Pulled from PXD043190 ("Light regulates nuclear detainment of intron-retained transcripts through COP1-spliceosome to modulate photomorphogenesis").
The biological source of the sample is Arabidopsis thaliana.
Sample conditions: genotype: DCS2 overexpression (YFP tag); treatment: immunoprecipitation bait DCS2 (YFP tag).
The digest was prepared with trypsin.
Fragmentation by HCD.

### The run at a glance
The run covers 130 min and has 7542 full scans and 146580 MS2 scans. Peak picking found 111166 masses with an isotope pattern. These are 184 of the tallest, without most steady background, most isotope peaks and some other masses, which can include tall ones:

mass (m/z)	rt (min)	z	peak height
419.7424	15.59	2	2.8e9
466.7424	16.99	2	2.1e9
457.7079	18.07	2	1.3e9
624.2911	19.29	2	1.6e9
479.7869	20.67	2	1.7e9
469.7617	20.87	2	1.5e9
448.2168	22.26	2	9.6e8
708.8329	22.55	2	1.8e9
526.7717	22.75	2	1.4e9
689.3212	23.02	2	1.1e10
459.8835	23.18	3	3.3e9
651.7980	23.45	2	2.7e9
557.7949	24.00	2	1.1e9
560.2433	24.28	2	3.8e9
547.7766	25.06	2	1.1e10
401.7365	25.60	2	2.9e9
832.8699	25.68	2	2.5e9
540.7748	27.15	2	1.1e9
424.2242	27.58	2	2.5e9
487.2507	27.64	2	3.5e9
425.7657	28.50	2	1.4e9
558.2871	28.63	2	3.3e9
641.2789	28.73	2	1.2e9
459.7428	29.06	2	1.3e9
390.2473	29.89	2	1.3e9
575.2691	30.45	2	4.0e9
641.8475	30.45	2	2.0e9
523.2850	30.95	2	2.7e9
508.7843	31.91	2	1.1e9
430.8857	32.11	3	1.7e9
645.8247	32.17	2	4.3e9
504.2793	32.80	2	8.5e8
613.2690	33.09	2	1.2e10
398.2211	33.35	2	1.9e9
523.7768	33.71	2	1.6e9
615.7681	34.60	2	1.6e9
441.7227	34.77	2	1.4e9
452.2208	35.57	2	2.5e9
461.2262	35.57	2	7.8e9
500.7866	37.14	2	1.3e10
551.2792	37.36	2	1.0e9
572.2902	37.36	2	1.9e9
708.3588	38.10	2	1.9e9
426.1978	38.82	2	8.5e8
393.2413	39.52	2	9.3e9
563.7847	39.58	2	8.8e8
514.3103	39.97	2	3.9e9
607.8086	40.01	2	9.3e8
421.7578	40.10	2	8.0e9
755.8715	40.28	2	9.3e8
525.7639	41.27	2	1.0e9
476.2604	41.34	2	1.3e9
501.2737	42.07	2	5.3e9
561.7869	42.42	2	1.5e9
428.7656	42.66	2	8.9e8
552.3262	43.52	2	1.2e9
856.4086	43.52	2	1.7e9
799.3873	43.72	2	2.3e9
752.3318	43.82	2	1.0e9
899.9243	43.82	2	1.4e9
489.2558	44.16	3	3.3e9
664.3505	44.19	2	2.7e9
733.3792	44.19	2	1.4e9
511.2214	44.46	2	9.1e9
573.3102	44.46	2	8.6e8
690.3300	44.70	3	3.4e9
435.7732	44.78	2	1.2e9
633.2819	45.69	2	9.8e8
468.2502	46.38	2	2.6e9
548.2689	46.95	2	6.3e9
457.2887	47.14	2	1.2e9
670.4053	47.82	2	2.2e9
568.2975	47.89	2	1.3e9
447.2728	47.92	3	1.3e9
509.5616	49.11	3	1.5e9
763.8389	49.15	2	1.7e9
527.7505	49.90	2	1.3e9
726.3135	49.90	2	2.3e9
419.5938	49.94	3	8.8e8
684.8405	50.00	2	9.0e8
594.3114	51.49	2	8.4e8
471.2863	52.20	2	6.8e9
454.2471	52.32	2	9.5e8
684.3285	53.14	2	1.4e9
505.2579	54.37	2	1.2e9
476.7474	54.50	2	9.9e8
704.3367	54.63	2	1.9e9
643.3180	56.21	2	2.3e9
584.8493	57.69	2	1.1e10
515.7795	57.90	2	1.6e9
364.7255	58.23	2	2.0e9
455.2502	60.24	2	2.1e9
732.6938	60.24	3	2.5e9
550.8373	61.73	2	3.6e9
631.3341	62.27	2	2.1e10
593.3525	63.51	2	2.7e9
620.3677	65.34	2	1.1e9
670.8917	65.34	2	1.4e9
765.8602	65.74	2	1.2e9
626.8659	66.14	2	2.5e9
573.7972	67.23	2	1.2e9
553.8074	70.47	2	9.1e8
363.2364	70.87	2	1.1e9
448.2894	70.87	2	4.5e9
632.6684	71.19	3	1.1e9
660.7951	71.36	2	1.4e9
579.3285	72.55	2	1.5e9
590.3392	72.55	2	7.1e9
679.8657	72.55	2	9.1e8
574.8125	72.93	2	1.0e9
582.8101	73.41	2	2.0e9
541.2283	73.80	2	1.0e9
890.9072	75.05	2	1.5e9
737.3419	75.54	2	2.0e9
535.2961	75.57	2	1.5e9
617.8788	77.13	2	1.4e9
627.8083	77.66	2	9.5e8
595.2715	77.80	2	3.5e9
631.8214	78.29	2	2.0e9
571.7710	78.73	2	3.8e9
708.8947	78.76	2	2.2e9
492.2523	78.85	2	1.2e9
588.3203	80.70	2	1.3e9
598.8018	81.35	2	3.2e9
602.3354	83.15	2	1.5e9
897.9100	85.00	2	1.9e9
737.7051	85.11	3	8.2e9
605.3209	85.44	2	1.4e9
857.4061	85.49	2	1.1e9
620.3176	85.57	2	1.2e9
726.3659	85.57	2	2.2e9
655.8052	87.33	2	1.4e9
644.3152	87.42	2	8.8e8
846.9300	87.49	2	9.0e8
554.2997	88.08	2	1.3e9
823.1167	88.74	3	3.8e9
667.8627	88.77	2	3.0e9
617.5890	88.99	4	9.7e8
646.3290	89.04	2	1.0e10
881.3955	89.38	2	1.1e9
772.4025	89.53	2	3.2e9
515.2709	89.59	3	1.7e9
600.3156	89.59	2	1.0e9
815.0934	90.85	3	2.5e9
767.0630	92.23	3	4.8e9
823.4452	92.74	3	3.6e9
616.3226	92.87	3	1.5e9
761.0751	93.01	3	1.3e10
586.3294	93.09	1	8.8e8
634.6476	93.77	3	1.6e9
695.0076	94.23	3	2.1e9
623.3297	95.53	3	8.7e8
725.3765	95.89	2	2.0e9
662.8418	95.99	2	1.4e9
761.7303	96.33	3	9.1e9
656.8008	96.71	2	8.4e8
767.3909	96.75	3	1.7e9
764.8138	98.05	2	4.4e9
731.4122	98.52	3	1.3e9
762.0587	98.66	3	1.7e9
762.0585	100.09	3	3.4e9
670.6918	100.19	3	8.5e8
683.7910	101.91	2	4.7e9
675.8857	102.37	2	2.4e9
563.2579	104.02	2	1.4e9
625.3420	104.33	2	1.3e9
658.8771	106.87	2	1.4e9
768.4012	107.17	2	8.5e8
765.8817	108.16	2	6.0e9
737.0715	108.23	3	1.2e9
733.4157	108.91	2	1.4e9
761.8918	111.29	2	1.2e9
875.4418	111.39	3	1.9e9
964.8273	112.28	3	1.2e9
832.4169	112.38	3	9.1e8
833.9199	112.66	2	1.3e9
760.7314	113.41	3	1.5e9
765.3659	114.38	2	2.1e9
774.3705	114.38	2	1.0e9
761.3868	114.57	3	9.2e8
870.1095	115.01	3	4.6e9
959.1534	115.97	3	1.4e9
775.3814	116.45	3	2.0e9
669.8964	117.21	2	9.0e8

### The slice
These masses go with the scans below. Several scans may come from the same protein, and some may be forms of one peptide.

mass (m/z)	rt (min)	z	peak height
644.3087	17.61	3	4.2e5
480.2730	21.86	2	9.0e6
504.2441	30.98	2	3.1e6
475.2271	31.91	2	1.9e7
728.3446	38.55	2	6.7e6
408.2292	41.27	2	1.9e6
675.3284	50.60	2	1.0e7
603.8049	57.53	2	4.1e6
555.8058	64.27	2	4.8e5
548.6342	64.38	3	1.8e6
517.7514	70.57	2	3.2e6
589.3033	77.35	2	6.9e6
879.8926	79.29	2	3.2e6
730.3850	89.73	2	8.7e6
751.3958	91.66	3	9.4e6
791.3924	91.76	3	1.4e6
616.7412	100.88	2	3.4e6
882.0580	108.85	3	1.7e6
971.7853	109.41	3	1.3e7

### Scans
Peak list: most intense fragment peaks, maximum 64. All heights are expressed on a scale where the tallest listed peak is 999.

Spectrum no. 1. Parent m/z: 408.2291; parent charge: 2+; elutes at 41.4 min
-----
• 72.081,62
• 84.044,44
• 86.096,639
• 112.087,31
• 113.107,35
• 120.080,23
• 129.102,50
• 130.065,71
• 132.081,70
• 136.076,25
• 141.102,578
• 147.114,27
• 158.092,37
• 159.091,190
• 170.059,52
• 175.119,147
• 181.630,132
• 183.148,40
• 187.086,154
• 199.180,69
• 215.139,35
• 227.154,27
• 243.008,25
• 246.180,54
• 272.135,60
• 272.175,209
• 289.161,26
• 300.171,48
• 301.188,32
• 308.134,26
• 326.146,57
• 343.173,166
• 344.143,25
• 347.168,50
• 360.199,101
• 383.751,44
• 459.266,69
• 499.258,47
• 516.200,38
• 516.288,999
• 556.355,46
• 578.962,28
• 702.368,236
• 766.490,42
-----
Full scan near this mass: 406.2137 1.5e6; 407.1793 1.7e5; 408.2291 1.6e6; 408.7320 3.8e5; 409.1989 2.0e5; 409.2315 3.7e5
Peaks accounted for:
m/z 175.119: y1 +R
m/z 289.161: y2 +N
m/z 360.199: y3 +A
m/z 459.266: y4 +V
m/z 516.288: y5 +G
m/z 702.368: y6 +W
m/z 300.171: b2 +LW
m/z 158.092: y1-NH3
m/z 272.135: y2-NH3
m/z 343.173: y3-NH3
m/z 499.258: y5-NH3
m/z 272.175: a2
m/z 72.081: immonium V
m/z 86.096: immonium L/I
m/z 112.087: immonium R-NH3
m/z 159.091: immonium W
Peptide candidates: {"LWGVANR": "99%"}

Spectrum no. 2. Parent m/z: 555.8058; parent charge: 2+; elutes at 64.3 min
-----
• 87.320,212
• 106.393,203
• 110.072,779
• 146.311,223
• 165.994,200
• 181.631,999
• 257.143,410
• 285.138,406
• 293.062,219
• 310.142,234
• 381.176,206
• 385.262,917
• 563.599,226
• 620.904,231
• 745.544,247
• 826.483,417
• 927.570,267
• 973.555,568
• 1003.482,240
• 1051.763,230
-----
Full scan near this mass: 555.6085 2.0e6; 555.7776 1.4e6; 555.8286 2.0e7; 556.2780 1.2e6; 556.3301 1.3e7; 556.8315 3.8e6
Peaks accounted for:
m/z 385.262: y3 +PLR
m/z 826.483: y7
m/z 973.555: y8 +F
m/z 285.138: b2 +HF
m/z 257.143: a2
m/z 110.072: immonium H
Peptide candidates: {"HFNVIDPLR": "90%"}

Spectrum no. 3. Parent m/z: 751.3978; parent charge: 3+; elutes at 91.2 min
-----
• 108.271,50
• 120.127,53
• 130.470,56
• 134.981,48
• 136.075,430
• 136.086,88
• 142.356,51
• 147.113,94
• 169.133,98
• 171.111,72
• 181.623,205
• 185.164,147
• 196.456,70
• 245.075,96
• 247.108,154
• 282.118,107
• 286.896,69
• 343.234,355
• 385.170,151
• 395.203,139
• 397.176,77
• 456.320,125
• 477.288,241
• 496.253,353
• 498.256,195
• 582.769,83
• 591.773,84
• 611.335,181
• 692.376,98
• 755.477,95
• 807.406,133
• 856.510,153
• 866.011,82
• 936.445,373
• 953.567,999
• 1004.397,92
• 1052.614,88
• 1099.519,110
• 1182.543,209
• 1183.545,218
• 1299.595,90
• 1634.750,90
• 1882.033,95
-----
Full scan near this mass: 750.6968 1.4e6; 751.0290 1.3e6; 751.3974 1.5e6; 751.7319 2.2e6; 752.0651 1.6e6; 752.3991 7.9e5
Peaks accounted for:
m/z 147.113: y1 +K
m/z 343.234: y3 +PV
m/z 456.320: y4 +L
m/z 755.477: y7 +GEI
m/z 856.510: y8 +T
m/z 953.567: y9 +P
m/z 477.288: y9++
m/z 282.118: b3 +GSH
m/z 395.203: b4 +I
m/z 496.253: b5 +T
m/z 692.376: b7 +PV
m/z 807.406: b8 +D
m/z 936.445: b9 +E
m/z 1099.519: b10 +Y
m/z 1182.543: b11-H2O
m/z 591.773: b11-H2O++
m/z 245.075: internal DE
m/z 385.170: internal PTGE
m/z 498.256: internal PTGEI
m/z 136.075: immonium Y
m/z 1183.545: b11-H2O M+1
Peptide candidates: {"GSHITPVDEYTVPTGEILPVK": "99%"}

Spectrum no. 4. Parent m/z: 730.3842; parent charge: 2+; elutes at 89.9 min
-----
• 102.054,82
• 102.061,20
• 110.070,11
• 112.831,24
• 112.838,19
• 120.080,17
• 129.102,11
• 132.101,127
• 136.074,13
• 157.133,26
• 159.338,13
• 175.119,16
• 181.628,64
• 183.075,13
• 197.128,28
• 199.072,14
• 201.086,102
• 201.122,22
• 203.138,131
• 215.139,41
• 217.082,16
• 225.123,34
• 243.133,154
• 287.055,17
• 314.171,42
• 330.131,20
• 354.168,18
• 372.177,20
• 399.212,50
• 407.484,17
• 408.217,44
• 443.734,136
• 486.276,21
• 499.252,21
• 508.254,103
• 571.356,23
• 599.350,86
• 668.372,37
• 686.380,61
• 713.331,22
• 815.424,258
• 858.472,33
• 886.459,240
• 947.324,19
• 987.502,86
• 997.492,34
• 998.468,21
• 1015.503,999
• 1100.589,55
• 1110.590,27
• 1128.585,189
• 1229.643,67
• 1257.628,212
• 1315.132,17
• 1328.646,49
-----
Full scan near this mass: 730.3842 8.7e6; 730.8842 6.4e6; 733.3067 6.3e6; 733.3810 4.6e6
Peaks accounted for:
m/z 132.101: y1 +L
m/z 203.138: y2 +A
m/z 599.350: b5
m/z 686.380: b6 +S
m/z 815.424: b7 +E
m/z 408.217: b7++
m/z 886.459: b8 +A
m/z 443.734: b8++
m/z 1015.503: b9 +E
m/z 508.254: b9++
m/z 1128.585: b10 +L
m/z 1257.628: b11 +E
m/z 314.171: y3-H2O
m/z 668.372: b6-H2O
m/z 399.212: b7-H2O++
m/z 997.492: b9-H2O
m/z 998.468: b9-NH3
m/z 499.252: b9-H2O++
m/z 571.356: a5
m/z 987.502: a9
m/z 1100.589: a10
m/z 183.075: internal EA-H2O
m/z 199.072: internal ES-H2O
m/z 201.086: internal EA
m/z 201.122: internal SL
m/z 215.139: internal LE-CO
m/z 217.082: internal ES
m/z 225.123: internal LE-H2O
m/z 243.133: internal LE
m/z 330.131: internal EAE
m/z 372.177: internal ELE
m/z 102.054: immonium E
Peptide candidates: {"RLESLSEAELEAL": "99%"}

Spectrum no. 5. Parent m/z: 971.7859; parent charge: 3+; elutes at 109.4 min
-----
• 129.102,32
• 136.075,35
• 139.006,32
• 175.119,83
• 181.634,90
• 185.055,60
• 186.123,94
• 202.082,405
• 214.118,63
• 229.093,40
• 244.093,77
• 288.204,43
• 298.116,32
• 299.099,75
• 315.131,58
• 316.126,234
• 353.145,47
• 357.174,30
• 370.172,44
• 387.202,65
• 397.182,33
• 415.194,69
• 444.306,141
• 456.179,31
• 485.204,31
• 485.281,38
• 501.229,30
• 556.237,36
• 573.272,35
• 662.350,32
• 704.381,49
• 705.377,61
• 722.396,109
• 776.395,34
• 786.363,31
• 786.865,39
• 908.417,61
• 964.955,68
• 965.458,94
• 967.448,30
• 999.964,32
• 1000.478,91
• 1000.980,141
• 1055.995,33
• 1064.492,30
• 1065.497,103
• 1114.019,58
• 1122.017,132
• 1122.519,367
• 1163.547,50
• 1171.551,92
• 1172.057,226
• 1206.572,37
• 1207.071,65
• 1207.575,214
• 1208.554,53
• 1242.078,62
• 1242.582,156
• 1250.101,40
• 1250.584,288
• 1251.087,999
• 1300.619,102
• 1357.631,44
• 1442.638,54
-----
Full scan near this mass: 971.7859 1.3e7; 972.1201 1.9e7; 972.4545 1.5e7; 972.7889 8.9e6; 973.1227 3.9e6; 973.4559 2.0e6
Peaks accounted for:
m/z 175.119: y1 +R
m/z 288.204: y2 +L
m/z 444.306: y3 +R
m/z 722.396: y5 +YD
m/z 999.964: y16++
m/z 1064.492: y17++ +E
m/z 1206.572: y20++ +AVN
m/z 1250.101: y21++ +S
m/z 202.082: b2 +SN
m/z 316.126: b3 +N
m/z 415.194: b4 +V
m/z 573.272: b6 +SA
m/z 786.363: b8 +VN
m/z 704.381: y5-H2O
m/z 705.377: y5-NH3
m/z 1055.995: y17-NH3++
m/z 185.055: b2-NH3
m/z 298.116: b3-H2O
m/z 299.099: b3-NH3
m/z 397.182: b4-H2O
m/z 485.204: b5-NH3
m/z 556.237: b6-NH3
m/z 387.202: a4
m/z 315.131: internal NEA
m/z 136.075: immonium Y
m/z 1207.071: y20++ M+1
Peptide candidates: {"SNNVSAVNEALNEIYAEEEDYDRLR": "90%"}

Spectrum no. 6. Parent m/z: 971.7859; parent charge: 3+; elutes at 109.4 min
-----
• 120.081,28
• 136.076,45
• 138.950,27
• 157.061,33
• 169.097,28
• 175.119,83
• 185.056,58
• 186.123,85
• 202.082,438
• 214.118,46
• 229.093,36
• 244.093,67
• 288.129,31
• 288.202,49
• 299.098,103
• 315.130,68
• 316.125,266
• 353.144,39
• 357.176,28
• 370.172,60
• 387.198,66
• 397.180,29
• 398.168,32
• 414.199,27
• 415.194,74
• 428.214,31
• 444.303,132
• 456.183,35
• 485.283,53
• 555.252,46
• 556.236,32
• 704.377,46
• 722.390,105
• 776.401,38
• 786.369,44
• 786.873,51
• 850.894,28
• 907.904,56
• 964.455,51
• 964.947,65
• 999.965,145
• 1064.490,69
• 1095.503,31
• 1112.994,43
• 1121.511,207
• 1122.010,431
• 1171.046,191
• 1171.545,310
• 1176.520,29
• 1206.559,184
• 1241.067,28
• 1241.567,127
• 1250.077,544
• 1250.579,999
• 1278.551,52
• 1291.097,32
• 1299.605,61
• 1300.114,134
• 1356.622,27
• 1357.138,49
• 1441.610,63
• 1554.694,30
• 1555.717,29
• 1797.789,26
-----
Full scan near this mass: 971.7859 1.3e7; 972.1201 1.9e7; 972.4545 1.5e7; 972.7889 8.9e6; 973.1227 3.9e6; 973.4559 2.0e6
The same precursor as scan 5 and at about the same time. Shared peaks include scan 5's y1, y2, y3, y5, y16++, y17++, y20++ and y21++.
Peaks accounted for:
m/z 175.119: y1 +R
m/z 288.202: y2 +L
m/z 444.303: y3 +R
m/z 722.390: y5 +YD
m/z 1095.503: y8 +EED
m/z 850.894: y13++
m/z 907.904: y14++ +N
m/z 964.455: y15++ +L
m/z 999.965: y16++ +A
m/z 1064.490: y17++ +E
m/z 1121.511: y18++ +N
m/z 1171.046: y19++ +V
m/z 1206.559: y20++ +A
m/z 1250.077: y21++ +S
m/z 1299.605: y22++ +V
m/z 1356.622: y23++ +N
m/z 202.082: b2 +SN
m/z 316.125: b3 +N
m/z 415.194: b4 +V
m/z 786.369: b8
m/z 704.377: y5-H2O
m/z 1278.551: y10-NH3
m/z 1441.610: y11-NH3
m/z 1554.694: y12-NH3
m/z 1797.789: y14-NH3
m/z 1112.994: y18-NH3++
m/z 1241.067: y21-H2O++
m/z 1241.567: y21-NH3++
m/z 1291.097: y22-NH3++
m/z 185.056: b2-NH3
m/z 299.098: b3-NH3
m/z 397.180: b4-H2O
m/z 398.168: b4-NH3
m/z 555.252: b6-H2O
m/z 556.236: b6-NH3
m/z 288.129: a3
m/z 387.198: a4
m/z 186.123: internal NV-CO
m/z 214.118: internal NV
m/z 229.093: internal NN
m/z 244.093: internal NE
m/z 315.130: internal NEA
m/z 357.176: internal LNE
m/z 414.199: internal AVNE
m/z 428.214: internal NEAL
m/z 136.076: immonium Y
m/z 1122.010: y18++ M+1
m/z 1171.545: y19++ M+1
m/z 1250.579: y21++ M+1
m/z 1300.114: y22++ M+1
Peptide candidates: {"SNNVSAVNEALNEIYAEEEDYDRLR": "99%"}

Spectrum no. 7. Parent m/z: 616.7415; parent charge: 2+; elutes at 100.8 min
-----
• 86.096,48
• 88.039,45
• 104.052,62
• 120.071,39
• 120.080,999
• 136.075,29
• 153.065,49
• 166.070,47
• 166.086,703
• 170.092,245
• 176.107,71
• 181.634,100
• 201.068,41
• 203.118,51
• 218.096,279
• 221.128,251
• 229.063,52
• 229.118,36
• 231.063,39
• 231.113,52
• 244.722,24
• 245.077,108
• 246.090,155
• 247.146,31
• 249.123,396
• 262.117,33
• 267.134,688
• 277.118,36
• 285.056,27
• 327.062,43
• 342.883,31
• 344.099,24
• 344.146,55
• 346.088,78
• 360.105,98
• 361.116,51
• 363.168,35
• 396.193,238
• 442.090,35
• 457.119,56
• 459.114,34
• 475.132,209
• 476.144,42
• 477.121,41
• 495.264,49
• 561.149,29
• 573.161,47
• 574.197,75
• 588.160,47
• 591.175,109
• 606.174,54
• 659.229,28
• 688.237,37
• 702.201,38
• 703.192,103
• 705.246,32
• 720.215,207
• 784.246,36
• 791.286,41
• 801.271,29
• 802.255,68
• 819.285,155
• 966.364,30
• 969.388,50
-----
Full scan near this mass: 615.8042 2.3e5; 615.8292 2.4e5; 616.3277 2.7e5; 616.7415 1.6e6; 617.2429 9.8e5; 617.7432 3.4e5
Peaks accounted for:
m/z 166.086: y1 +F
m/z 267.134: y2 +T
m/z 246.090: b2 +NM
m/z 361.116: b3 +D
m/z 476.144: b4 +D
m/z 591.175: b5 +D
m/z 720.215: b6 +E
m/z 819.285: b7 +V
m/z 966.364: b8 +F
m/z 249.123: y2-H2O
m/z 396.193: y3-H2O
m/z 495.264: y4-H2O
m/z 969.388: y8-H2O
m/z 229.063: b2-NH3
m/z 459.114: b4-NH3
m/z 573.161: b5-H2O
m/z 702.201: b6-H2O
m/z 703.192: b6-NH3
m/z 801.271: b7-H2O
m/z 802.255: b7-NH3
m/z 218.096: a2
m/z 791.286: a7
m/z 229.118: internal EV
m/z 231.063: internal DD
m/z 245.077: internal DE
m/z 247.146: internal VF
m/z 344.146: internal DEV
m/z 346.088: internal DDD
m/z 360.105: internal DDE
m/z 475.132: internal DDDE
m/z 88.039: immonium D
m/z 104.052: immonium M
m/z 120.080: immonium F
Peptide candidates: {"NMDDDEVFTF": "99%"}

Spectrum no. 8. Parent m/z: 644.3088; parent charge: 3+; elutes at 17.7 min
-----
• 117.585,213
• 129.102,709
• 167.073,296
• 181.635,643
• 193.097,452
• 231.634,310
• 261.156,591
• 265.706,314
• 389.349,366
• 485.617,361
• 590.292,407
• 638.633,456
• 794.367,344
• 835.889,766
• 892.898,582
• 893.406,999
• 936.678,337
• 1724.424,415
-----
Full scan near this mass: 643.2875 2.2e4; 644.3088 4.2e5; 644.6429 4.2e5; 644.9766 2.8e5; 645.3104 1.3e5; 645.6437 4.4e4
Peaks accounted for: no assignments
Peptide candidates: no peptide assigned

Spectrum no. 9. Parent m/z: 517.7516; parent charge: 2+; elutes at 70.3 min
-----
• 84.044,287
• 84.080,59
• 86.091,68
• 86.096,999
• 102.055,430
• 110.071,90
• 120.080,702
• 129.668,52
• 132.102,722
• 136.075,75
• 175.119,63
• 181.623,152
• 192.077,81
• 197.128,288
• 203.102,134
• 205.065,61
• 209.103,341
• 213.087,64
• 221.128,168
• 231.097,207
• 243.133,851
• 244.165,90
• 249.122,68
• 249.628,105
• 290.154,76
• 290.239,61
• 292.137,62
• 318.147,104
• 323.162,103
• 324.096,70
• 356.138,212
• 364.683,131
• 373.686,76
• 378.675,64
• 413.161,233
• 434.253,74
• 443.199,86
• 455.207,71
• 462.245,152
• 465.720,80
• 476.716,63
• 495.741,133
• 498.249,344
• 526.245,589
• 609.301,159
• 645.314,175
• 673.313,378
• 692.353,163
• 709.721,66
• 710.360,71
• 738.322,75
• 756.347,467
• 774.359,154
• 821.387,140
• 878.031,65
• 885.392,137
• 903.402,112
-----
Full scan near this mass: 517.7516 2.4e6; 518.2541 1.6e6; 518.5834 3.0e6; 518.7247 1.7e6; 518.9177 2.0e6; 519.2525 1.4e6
Peaks accounted for:
m/z 132.102: y1 +L
m/z 209.103: b2 +AH
m/z 356.138: b3 +M[Oxidation]
m/z 413.161: b4 +G
m/z 526.245: b5 +I
m/z 673.313: b6 +F
m/z 774.359: b7 +T
m/z 903.402: b8 +E
m/z 243.133: y2-H2O
m/z 292.137: b3-CH4SO
m/z 462.245: b5-CH4SO
m/z 710.360: b7-CH4SO
m/z 756.347: b7-H2O
m/z 378.675: b7-H2O++
m/z 885.392: b8-H2O
m/z 443.199: b8-H2O++
m/z 498.249: a5
m/z 645.314: a6
m/z 203.102: internal TE-CO
m/z 205.065: internal M[Oxidation]G
m/z 213.087: internal TE-H2O
m/z 221.128: internal FT-CO
m/z 231.097: internal TE
m/z 249.122: internal FT
m/z 318.147: internal M[Oxidation]GI
m/z 455.207: internal HM[Oxidation]GI
m/z 84.044: immonium E-H2O
m/z 86.096: immonium L/I
m/z 102.055: immonium E
m/z 110.071: immonium H
m/z 120.080: immonium F
Peptide candidates: {"AHM[Oxidation]GIFTEL": "99%"}

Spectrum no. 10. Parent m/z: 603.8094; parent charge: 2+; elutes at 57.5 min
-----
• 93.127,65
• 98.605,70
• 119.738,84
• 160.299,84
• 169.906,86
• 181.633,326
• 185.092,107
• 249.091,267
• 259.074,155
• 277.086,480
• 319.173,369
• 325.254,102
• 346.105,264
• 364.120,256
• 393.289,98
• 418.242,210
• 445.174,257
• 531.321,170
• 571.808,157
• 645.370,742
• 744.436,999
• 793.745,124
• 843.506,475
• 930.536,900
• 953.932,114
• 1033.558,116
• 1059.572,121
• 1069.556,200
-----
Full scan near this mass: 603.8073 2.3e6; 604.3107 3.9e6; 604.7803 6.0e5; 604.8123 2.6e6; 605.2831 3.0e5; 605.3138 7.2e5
Peaks accounted for:
m/z 319.173: y3 +GSR
m/z 418.242: y4 +V
m/z 531.321: y5 +L
m/z 645.370: y6 +N
m/z 744.436: y7 +V
m/z 843.506: y8 +V
m/z 930.536: y9 +S
m/z 1059.572: y10 +E
m/z 277.086: b2 +M[Oxidation]E
m/z 364.120: b3 +S
m/z 259.074: b2-H2O
m/z 346.105: b3-H2O
m/z 445.174: b4-H2O
m/z 249.091: a2
Peptide candidates: {"M[Oxidation]ESVVNLVGSR": "99%"}

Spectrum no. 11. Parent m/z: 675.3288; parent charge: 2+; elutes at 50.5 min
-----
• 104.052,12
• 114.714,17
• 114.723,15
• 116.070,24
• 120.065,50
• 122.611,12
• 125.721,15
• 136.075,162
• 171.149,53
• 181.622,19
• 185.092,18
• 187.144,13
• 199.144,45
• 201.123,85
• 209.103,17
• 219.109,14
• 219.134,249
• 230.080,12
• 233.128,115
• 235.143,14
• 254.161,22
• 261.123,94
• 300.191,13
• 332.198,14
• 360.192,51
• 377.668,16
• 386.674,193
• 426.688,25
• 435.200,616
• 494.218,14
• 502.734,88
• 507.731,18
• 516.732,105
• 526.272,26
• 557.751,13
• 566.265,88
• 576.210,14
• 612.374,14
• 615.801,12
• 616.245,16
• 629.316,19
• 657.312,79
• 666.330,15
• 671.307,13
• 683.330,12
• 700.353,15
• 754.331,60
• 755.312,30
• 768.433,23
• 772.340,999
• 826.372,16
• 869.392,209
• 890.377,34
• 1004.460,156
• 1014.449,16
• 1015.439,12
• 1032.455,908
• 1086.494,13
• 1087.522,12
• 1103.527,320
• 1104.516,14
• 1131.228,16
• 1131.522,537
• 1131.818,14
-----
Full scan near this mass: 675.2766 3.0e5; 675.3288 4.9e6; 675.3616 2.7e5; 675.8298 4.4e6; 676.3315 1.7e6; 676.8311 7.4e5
Peaks accounted for:
m/z 120.065: y1 +T
m/z 219.134: y2 +V
m/z 254.161: b2 +RP
m/z 526.272: b5 +ASN
m/z 657.312: b6 +M
m/z 772.340: b7 +D
m/z 386.674: b7++
m/z 869.392: b8 +P
m/z 435.200: b8++
m/z 1032.455: b9 +Y
m/z 516.732: b9++
m/z 1131.522: b10 +V
m/z 566.265: b10++
m/z 615.801: b11++ +V
m/z 201.123: y2-H2O
m/z 300.191: y3-H2O
m/z 754.331: b7-H2O
m/z 755.312: b7-NH3
m/z 377.668: b7-H2O++
m/z 426.688: b8-NH3++
m/z 1014.449: b9-H2O
m/z 507.731: b9-H2O++
m/z 557.751: b10-NH3++
m/z 629.316: a6
m/z 1004.460: a9
m/z 1103.527: a10
m/z 666.330: prec-H2O++
m/z 171.149: internal VV-CO
m/z 199.144: internal VV
m/z 233.128: internal PY-CO
m/z 261.123: internal PY
m/z 360.192: internal PYV
m/z 104.052: immonium M
m/z 136.075: immonium Y
Peptide candidates: {"RPASNMDPYVVT": "99%"}

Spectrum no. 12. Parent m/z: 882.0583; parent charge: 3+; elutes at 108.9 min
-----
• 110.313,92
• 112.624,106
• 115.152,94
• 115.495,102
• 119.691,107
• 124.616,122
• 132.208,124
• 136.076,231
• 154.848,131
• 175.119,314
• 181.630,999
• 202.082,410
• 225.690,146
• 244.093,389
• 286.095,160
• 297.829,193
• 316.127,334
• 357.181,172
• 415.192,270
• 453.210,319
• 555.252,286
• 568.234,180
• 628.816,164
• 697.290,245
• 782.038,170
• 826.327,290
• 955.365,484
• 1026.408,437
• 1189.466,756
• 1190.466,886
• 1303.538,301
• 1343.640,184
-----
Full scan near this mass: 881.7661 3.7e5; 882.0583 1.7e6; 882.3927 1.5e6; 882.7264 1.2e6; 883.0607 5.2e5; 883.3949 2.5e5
Against scan 5, the neutral mass is about 269.18 Da lighter. Shared peaks include that scan's b2, b3, b4 and y1. Shifted by that mass: that scan's y5 to 453.210 (y3 here).
Peaks accounted for:
m/z 175.119: y1 +R
m/z 453.210: y3 +YD
m/z 568.234: y4 +D
m/z 697.290: y5 +E
m/z 826.327: y6 +E
m/z 955.365: y7 +E
m/z 1026.408: y8 +A
m/z 1189.466: y9 +Y
m/z 202.082: b2 +SN
m/z 316.127: b3 +N
m/z 415.192: b4 +V
m/z 555.252: b6-H2O
m/z 244.093: internal NE
m/z 136.076: immonium Y
m/z 1190.466: y9 M+1
Peptide candidates: {"SNNVSAVNEALNEIYAEEEDYDR": "99%"}

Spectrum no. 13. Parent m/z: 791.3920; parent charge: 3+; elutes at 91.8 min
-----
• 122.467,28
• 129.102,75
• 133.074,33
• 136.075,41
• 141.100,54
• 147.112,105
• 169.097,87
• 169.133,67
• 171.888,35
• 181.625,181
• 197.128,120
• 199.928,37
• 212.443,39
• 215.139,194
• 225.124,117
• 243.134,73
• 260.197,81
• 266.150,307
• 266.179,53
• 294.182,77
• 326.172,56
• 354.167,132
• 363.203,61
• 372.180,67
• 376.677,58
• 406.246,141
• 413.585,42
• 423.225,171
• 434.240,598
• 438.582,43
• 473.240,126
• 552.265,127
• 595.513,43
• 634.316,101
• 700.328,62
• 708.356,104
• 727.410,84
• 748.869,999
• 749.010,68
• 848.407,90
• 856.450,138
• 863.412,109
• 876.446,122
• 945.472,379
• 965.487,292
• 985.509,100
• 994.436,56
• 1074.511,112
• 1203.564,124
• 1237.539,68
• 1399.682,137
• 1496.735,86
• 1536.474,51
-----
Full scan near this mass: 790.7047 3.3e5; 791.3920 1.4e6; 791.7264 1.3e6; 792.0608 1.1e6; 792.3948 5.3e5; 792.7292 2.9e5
Peaks accounted for:
m/z 147.112: y1 +K
m/z 260.197: y2 +I
m/z 634.316: y5 +MNE
m/z 945.472: y8 +PVD
m/z 473.240: y8++
m/z 1074.511: y9 +E
m/z 1203.564: y10 +E
m/z 1399.682: y12 +PV
m/z 1496.735: y13 +P
m/z 748.869: y13++
m/z 965.487: y18++
m/z 243.134: b2 +EI
m/z 372.180: b3 +E
m/z 708.356: b7
m/z 876.446: b9 +PA
m/z 129.102: y1-H2O
m/z 225.124: b2-H2O
m/z 354.167: b3-H2O
m/z 215.139: a2
m/z 169.097: internal AP
m/z 169.133: internal PV-CO
m/z 197.128: internal PV
m/z 266.150: internal APP
m/z 294.182: internal PPV
m/z 326.172: internal PVE
m/z 363.203: internal PPAP
m/z 423.225: internal PPVE
m/z 434.240: internal PPAPA
m/z 552.265: internal PPVEE
Peptide candidates: {"EIEAPPAPAPPVEEPVDMNEIK": "99%"}

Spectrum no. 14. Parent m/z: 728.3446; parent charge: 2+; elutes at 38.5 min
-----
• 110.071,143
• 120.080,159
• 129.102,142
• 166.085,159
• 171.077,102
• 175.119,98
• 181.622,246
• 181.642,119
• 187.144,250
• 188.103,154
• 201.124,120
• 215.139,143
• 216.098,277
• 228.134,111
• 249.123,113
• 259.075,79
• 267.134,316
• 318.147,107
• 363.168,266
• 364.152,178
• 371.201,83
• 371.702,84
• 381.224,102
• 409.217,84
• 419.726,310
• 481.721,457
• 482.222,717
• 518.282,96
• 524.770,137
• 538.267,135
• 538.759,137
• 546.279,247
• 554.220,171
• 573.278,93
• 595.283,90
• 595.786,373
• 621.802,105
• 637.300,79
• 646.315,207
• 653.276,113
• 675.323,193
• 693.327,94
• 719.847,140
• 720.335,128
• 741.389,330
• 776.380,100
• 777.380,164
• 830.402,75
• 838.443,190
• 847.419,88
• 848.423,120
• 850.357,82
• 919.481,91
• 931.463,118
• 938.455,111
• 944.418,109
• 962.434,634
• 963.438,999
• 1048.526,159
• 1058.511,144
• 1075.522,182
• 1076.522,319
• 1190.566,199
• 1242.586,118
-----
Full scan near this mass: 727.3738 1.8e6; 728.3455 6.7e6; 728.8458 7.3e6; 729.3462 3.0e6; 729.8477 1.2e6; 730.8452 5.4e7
Peaks accounted for:
m/z 166.085: y1 +F
m/z 267.134: y2 +T
m/z 215.139: b2 +LT
m/z 409.217: b4 +GH
m/z 546.279: b5 +H
m/z 675.323: b6 +E
m/z 776.380: b7 +T
m/z 847.419: b8 +A
m/z 962.434: b9 +D
m/z 481.721: b9++
m/z 1075.522: b10 +I
m/z 538.267: b10++
m/z 595.283: b11++ +N
m/z 249.123: y2-H2O
m/z 363.168: y3-H2O
m/z 364.152: y3-NH3
m/z 944.418: b9-H2O
m/z 637.300: b12-NH3++
m/z 187.144: a2
m/z 381.224: a4
m/z 518.282: a5
m/z 719.847: prec-NH3++
m/z 110.071: immonium H
m/z 120.080: immonium F
Peptide candidates: {"LTGHHETADINTF": "99%"}

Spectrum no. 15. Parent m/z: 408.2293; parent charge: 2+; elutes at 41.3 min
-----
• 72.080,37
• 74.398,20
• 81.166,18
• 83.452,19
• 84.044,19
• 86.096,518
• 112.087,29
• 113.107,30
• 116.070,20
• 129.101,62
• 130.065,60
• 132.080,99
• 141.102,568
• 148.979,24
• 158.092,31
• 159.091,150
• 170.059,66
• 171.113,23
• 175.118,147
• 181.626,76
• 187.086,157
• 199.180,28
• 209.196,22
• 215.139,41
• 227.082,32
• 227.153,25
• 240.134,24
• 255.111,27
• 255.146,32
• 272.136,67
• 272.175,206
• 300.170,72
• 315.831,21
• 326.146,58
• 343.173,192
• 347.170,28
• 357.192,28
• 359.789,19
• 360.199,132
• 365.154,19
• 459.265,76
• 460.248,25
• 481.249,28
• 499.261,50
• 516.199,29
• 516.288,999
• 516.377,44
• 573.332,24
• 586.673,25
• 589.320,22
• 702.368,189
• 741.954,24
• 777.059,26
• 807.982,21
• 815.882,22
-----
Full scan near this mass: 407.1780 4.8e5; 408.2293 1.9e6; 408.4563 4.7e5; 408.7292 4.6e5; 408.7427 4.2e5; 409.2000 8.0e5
The same precursor as scan 1 and at about the same time. Shared peaks include that scan's b2, y1, y3, y4, y5 and y6.
Peaks accounted for:
m/z 175.118: y1 +R
m/z 360.199: y3 +AN
m/z 459.265: y4 +V
m/z 516.288: y5 +G
m/z 702.368: y6 +W
m/z 300.170: b2 +LW
m/z 357.192: b3 +G
m/z 158.092: y1-NH3
m/z 272.136: y2-NH3
m/z 343.173: y3-NH3
m/z 499.261: y5-NH3
m/z 272.175: a2
m/z 171.113: internal VA
m/z 72.080: immonium V
m/z 86.096: immonium L/I
m/z 112.087: immonium R-NH3
m/z 159.091: immonium W
Peptide candidates: {"LWGVANR": "99%"}

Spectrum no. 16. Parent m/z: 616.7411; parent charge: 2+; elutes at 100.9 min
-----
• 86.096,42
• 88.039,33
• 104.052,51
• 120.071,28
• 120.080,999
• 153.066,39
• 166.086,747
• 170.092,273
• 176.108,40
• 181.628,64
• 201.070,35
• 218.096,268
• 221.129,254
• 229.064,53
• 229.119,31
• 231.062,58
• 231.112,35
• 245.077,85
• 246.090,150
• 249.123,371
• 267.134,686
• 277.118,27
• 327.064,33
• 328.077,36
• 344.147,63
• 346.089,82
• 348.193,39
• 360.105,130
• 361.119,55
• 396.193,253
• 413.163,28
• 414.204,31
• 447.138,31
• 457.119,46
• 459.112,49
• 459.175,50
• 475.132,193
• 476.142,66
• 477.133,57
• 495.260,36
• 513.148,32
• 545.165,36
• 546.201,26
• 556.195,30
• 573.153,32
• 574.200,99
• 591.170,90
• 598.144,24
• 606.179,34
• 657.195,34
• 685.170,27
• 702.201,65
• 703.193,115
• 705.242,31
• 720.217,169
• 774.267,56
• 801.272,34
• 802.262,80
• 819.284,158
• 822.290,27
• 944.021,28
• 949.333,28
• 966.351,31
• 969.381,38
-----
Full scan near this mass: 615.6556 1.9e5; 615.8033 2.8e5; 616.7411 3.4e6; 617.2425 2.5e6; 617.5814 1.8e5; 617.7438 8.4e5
Same precursor as scan 7 and at about the same time. Shared peaks include scan 7's b3, b4, b5, b6, b7, b8, y1 and y2.
Peaks accounted for:
m/z 166.086: y1 +F
m/z 267.134: y2 +T
m/z 414.204: y3 +F
m/z 246.090: b2 +NM
m/z 361.119: b3 +D
m/z 476.142: b4 +D
m/z 591.170: b5 +D
m/z 720.217: b6 +E
m/z 819.284: b7 +V
m/z 966.351: b8 +F
m/z 249.123: y2-H2O
m/z 396.193: y3-H2O
m/z 495.260: y4-H2O
m/z 969.381: y8-H2O
m/z 229.064: b2-NH3
m/z 459.112: b4-NH3
m/z 573.153: b5-H2O
m/z 702.201: b6-H2O
m/z 703.193: b6-NH3
m/z 801.272: b7-H2O
m/z 802.262: b7-NH3
m/z 949.333: b8-NH3
m/z 218.096: a2
m/z 229.119: internal EV
m/z 231.062: internal DD
m/z 245.077: internal DE
m/z 344.147: internal DEV
m/z 346.089: internal DDD
m/z 348.193: internal VFT
m/z 360.105: internal DDE
m/z 459.175: internal DDEV
m/z 475.132: internal DDDE
m/z 477.133: internal MDDD
m/z 88.039: immonium D
m/z 104.052: immonium M
m/z 120.080: immonium F
Peptide candidates: {"NMDDDEVFTF": "99%"}

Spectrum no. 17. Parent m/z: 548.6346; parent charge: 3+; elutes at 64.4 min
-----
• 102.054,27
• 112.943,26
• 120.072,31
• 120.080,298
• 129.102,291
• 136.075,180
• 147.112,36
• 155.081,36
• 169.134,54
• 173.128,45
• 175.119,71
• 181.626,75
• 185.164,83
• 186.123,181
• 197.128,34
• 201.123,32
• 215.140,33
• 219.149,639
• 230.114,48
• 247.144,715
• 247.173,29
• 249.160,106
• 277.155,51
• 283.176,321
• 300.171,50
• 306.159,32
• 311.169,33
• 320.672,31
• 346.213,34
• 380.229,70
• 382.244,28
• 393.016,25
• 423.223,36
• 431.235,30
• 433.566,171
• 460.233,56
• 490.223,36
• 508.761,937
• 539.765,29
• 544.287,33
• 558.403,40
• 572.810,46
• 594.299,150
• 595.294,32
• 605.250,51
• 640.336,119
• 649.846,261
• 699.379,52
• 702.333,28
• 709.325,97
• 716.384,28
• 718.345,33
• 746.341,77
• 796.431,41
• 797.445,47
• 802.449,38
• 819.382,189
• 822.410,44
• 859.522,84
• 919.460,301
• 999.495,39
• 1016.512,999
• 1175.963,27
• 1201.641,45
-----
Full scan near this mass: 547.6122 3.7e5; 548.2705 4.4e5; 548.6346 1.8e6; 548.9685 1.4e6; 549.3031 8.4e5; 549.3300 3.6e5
Peaks accounted for:
m/z 175.119: y1 +R
m/z 431.235: y4 +QGA
m/z 594.299: y5 +Y
m/z 709.325: y6 +D
m/z 822.410: y7 +I
m/z 919.460: y8 +P
m/z 460.233: y8++
m/z 1016.512: y9 +P
m/z 508.761: y9++
m/z 572.810: y10++ +K
m/z 1201.641: y11 +G
m/z 649.846: y12++ +P
m/z 433.566: y12+++
m/z 699.379: y13++ +V
m/z 247.144: b2 +VF
m/z 346.213: b3 +V
m/z 999.495: y9-NH3
m/z 219.149: a2
m/z 155.081: internal PG
m/z 169.134: internal VP-CO
m/z 186.123: internal GK
m/z 197.128: internal VP
m/z 283.176: internal PGK
m/z 380.229: internal PGKP
m/z 382.244: internal VPGK
m/z 423.223: internal PPID
m/z 120.080: immonium F
m/z 136.075: immonium Y
Peptide candidates: {"VFVPGKPPIDYQGAR": "99%"}

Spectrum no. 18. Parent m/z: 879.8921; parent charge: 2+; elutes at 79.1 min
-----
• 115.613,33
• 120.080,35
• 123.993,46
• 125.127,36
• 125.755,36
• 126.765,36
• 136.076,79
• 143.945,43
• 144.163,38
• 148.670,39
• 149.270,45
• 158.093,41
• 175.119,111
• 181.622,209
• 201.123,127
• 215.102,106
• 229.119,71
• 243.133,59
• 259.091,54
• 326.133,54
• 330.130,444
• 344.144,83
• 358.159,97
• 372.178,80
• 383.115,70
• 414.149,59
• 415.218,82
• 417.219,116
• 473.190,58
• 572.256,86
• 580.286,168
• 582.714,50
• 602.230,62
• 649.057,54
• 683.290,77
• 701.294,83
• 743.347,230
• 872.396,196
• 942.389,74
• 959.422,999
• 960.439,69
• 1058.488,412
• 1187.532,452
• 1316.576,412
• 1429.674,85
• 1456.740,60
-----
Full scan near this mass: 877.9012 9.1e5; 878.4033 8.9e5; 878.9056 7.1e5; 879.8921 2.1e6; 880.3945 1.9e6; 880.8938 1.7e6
Peaks accounted for:
m/z 175.119: y1 +R
m/z 417.219: y3 +QN
m/z 580.286: y4 +Y
m/z 743.347: y5 +Y
m/z 872.396: y6 +E
m/z 959.422: y7 +S
m/z 1058.488: y8 +V
m/z 1187.532: y9 +E
m/z 1316.576: y10 +E
m/z 215.102: b2 +VD
m/z 330.130: b3 +D
m/z 572.256: b5 +LE
m/z 701.294: b6 +E
m/z 158.093: y1-NH3
m/z 942.389: y7-NH3
m/z 683.290: b6-H2O
m/z 201.123: internal DL-CO
m/z 229.119: internal DL
m/z 243.133: internal LE
m/z 259.091: internal EE
m/z 344.144: internal DDL
m/z 358.159: internal DLE
m/z 372.178: internal LEE
m/z 473.190: internal DDLE
m/z 136.076: immonium Y
Peptide candidates: {"VDDLEEVSEYYQNR": "99%"}

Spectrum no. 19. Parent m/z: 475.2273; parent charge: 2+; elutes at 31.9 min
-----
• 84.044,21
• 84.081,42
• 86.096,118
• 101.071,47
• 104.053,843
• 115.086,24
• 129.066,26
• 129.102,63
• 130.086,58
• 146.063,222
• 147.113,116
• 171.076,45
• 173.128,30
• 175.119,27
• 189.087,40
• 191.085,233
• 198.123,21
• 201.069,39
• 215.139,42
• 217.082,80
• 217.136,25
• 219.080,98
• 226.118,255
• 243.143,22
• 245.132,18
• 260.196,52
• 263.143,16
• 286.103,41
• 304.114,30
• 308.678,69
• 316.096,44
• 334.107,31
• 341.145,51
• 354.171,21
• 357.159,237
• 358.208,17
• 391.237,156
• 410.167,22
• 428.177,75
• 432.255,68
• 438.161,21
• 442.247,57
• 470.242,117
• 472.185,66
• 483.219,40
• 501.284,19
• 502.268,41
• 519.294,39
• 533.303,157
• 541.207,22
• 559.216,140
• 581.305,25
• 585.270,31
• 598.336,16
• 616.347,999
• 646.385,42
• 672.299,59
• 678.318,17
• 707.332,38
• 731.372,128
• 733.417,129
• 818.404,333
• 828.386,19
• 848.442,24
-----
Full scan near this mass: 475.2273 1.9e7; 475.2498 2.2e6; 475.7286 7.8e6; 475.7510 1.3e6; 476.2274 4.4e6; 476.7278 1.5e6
Peaks accounted for:
m/z 147.113: y1 +K
m/z 260.196: y2 +I
m/z 391.237: y3 +M
m/z 519.294: y4 +Q
m/z 616.347: y5 +P
m/z 308.678: y5++
m/z 731.372: y6 +D
m/z 818.404: y7 +S
m/z 219.080: b2 +MS
m/z 334.107: b3 +D
m/z 559.216: b5 +PQ
m/z 129.102: y1-H2O
m/z 130.086: y1-NH3
m/z 501.284: y4-H2O
m/z 502.268: y4-NH3
m/z 201.069: b2-H2O
m/z 316.096: b3-H2O
m/z 541.207: b5-H2O
m/z 191.085: a2
m/z 198.123: internal PQ-CO
m/z 217.136: internal MI-CO
m/z 226.118: internal PQ
m/z 245.132: internal MI
m/z 341.145: internal DPQ
m/z 357.159: internal PQM
m/z 428.177: internal SDPQ
m/z 470.242: internal PQMI
m/z 472.185: internal DPQM
m/z 84.044: immonium Q-NH3
m/z 84.081: immonium K-NH3
m/z 86.096: immonium L/I
m/z 101.071: immonium Q
m/z 104.053: immonium M
Peptide candidates: {"MSDPQMIK": "99%"}

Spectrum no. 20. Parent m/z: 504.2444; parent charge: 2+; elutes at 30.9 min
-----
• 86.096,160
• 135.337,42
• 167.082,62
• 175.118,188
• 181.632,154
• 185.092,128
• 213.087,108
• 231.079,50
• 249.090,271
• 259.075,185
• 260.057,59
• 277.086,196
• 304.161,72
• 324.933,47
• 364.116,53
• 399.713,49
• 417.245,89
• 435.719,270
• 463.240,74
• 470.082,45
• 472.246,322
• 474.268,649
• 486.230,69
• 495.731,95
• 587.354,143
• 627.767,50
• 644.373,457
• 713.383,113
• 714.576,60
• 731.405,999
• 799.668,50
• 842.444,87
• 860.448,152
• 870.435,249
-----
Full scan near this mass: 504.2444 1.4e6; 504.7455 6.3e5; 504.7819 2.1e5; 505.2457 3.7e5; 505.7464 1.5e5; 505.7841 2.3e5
Peaks accounted for:
m/z 175.118: y1 +R
m/z 304.161: y2 +E
m/z 417.245: y3 +L
m/z 474.268: y4 +G
m/z 587.354: y5 +L
m/z 644.373: y6 +G
m/z 731.405: y7 +S
m/z 860.448: y8 +E
m/z 277.086: b2 +M[Oxidation]E
m/z 364.116: b3 +S
m/z 842.444: y8-H2O
m/z 213.087: b2-CH4SO
m/z 259.075: b2-H2O
m/z 249.090: a2
m/z 472.246: prec-CH4SO++
m/z 495.731: prec-NH3++
m/z 86.096: immonium L/I
Peptide candidates: {"M[Oxidation]ESGLGLER": "99%"}

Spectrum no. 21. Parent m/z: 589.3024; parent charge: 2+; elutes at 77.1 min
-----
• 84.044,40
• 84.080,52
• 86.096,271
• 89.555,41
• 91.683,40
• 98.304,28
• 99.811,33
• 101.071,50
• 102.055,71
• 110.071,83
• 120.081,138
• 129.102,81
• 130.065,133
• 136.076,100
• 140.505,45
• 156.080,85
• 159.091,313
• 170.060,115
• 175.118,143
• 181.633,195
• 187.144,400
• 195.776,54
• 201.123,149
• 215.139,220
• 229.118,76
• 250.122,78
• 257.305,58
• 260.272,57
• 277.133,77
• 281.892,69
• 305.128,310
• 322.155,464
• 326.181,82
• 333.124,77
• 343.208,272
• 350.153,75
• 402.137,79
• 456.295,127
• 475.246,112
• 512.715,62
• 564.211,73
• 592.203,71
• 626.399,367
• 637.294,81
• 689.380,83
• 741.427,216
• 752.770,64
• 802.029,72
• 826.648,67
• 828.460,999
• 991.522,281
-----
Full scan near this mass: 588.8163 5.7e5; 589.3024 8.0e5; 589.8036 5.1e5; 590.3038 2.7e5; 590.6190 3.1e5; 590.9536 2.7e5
Peaks accounted for:
m/z 175.118: y1 +R
m/z 343.208: y3 +PA
m/z 456.295: y4 +L
m/z 626.399: y6 +GL
m/z 741.427: y7 +D
m/z 828.460: y8 +S
m/z 991.522: y9 +Y
m/z 350.153: b2 +WY
m/z 326.181: y3-NH3
m/z 322.155: a2
m/z 86.096: immonium L/I
m/z 136.076: immonium Y
m/z 159.091: immonium W
Peptide candidates: {"WYSDGLLPAR": "99%"}

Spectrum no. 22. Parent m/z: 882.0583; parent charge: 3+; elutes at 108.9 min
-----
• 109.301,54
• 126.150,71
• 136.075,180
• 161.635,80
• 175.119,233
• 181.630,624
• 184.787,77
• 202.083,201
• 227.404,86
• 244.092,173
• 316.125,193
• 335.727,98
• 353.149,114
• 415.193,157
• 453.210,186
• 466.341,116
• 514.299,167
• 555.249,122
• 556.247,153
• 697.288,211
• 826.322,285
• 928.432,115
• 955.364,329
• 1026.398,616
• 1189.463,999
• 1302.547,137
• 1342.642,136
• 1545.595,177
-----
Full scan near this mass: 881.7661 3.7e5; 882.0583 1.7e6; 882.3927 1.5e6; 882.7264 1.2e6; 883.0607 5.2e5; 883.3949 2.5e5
Same precursor as scan 12 and at about the same time. The peaks in common include that scan's b3, b4, y1, y3, y6, y7, y8 and y9.
Peaks accounted for:
m/z 175.119: y1 +R
m/z 453.210: y3 +YD
m/z 826.322: y6 +EED
m/z 955.364: y7 +E
m/z 1026.398: y8 +A
m/z 1189.463: y9 +Y
m/z 1302.547: y10 +I
m/z 202.083: b2 +SN
m/z 316.125: b3 +N
m/z 415.193: b4 +V
m/z 555.249: b6-H2O
m/z 244.092: internal NE
m/z 136.075: immonium Y
Peptide candidates: {"SNNVSAVNEALNEIYAEEEDYDR": "99%"}

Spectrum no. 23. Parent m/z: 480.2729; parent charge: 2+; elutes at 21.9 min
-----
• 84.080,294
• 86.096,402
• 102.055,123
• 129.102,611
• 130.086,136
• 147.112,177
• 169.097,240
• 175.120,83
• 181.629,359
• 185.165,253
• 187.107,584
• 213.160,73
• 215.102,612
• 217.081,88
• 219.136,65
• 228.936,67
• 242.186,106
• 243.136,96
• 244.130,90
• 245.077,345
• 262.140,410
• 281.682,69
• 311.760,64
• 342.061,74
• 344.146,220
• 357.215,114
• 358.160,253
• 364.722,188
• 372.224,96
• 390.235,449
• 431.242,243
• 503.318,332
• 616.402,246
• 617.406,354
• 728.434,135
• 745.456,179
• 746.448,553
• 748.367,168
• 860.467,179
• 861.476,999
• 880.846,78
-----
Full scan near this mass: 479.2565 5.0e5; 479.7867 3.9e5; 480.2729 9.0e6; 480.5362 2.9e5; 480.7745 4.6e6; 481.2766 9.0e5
Peaks accounted for:
m/z 147.112: y1 +K
m/z 262.140: y2 +D
m/z 390.235: y3 +K
m/z 503.318: y4 +I
m/z 616.402: y5 +L
m/z 860.467: y7 +DE
m/z 215.102: b2 +VD
m/z 344.146: b3 +E
m/z 129.102: y1-H2O
m/z 130.086: y1-NH3
m/z 244.130: y2-H2O
m/z 372.224: y3-H2O
m/z 187.107: a2
m/z 217.081: internal DE-CO
m/z 242.186: internal IK
m/z 243.136: internal EL
m/z 245.077: internal DE
m/z 357.215: internal IKD
m/z 358.160: internal DEL
m/z 84.080: immonium K-NH3
m/z 86.096: immonium L/I
m/z 102.055: immonium E
Peptide candidates: {"VDELIKDK": "99%"}

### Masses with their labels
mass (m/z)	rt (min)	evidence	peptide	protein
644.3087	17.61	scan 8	unlabelled	-
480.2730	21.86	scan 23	VDELIKDK	CHC1 (or a close relative)
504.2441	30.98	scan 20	M[Oxidation]ESGLGLER	CHC1 (or a close relative)
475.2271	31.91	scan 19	MSDPQMIK	PDX13
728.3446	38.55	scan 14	LTGHHETADINTF	GLN1-2 (or a close relative)
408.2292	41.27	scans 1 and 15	LWGVANR	GLN1-2 (or a close relative)
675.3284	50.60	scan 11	RPASNMDPYVVT	GLN1-2 (or a close relative)
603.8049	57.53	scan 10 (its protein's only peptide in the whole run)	M[Oxidation]ESVVNLVGSR	ABC4 (rests on one peptide)
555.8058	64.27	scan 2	HFNVIDPLR	F15G16.80
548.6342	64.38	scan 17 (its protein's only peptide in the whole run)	VFVPGKPPIDYQGAR	PDIL2-2 (rests on one peptide)
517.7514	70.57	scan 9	AHM[Oxidation]GIFTEL	CHC1 (or a close relative)
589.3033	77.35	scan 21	WYSDGLLPAR	CCR4-3
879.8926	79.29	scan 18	VDDLEEVSEYYQNR	CHC1 (or a close relative)
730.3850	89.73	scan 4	RLESLSEAELEAL	hypothetical protein (A0A7G2EMF1)
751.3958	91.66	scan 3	GSHITPVDEYTVPTGEILPVK	hypothetical protein (A0A7G2EMF1)
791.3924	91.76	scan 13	EIEAPPAPAPPVEEPVDMNEIK	At4g32285
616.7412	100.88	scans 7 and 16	NMDDDEVFTF	PDX13 (or a close relative)
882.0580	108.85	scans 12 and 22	SNNVSAVNEALNEIYAEEEDYDR	CHC1
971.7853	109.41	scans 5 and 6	SNNVSAVNEALNEIYAEEEDYDRLR	CHC1

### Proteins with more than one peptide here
- Scans 1, 11, 14 and 15: 3 peptides of Glutamine synthetase cytosolic isozyme 1-2 (GLN1-2, Q8LCE1). These scans cover residues 292-311 and 333-344 of its 356 residues. Each could also come from a close relative.
- Scans 3 and 4: 2 peptides of hypothetical protein (AT9943_LOCUS11343, A0A7G2EMF1). These scans cover residues 196-216 and 521-533 of its 545 residues.
- Scans 5, 6, 9, 12, 18, 20, 22 and 23: 6 peptides of Clathrin heavy chain 1 (CHC1, Q0WNJ6). These scans cover residues 1294-1307, 1317-1334, 1471-1495 and 1624-1631 of its 1705 residues. 4 of the peptides could also come from a close relative.
- Scans 7, 16 and 19: 2 peptides of Pyridoxal 5'-phosphate synthase subunit PDX1.3 (PDX13, Q8L940). These scans cover residues 77-84 and 192-201 of its 309 residues. 1 of the peptides could also come from a close relative.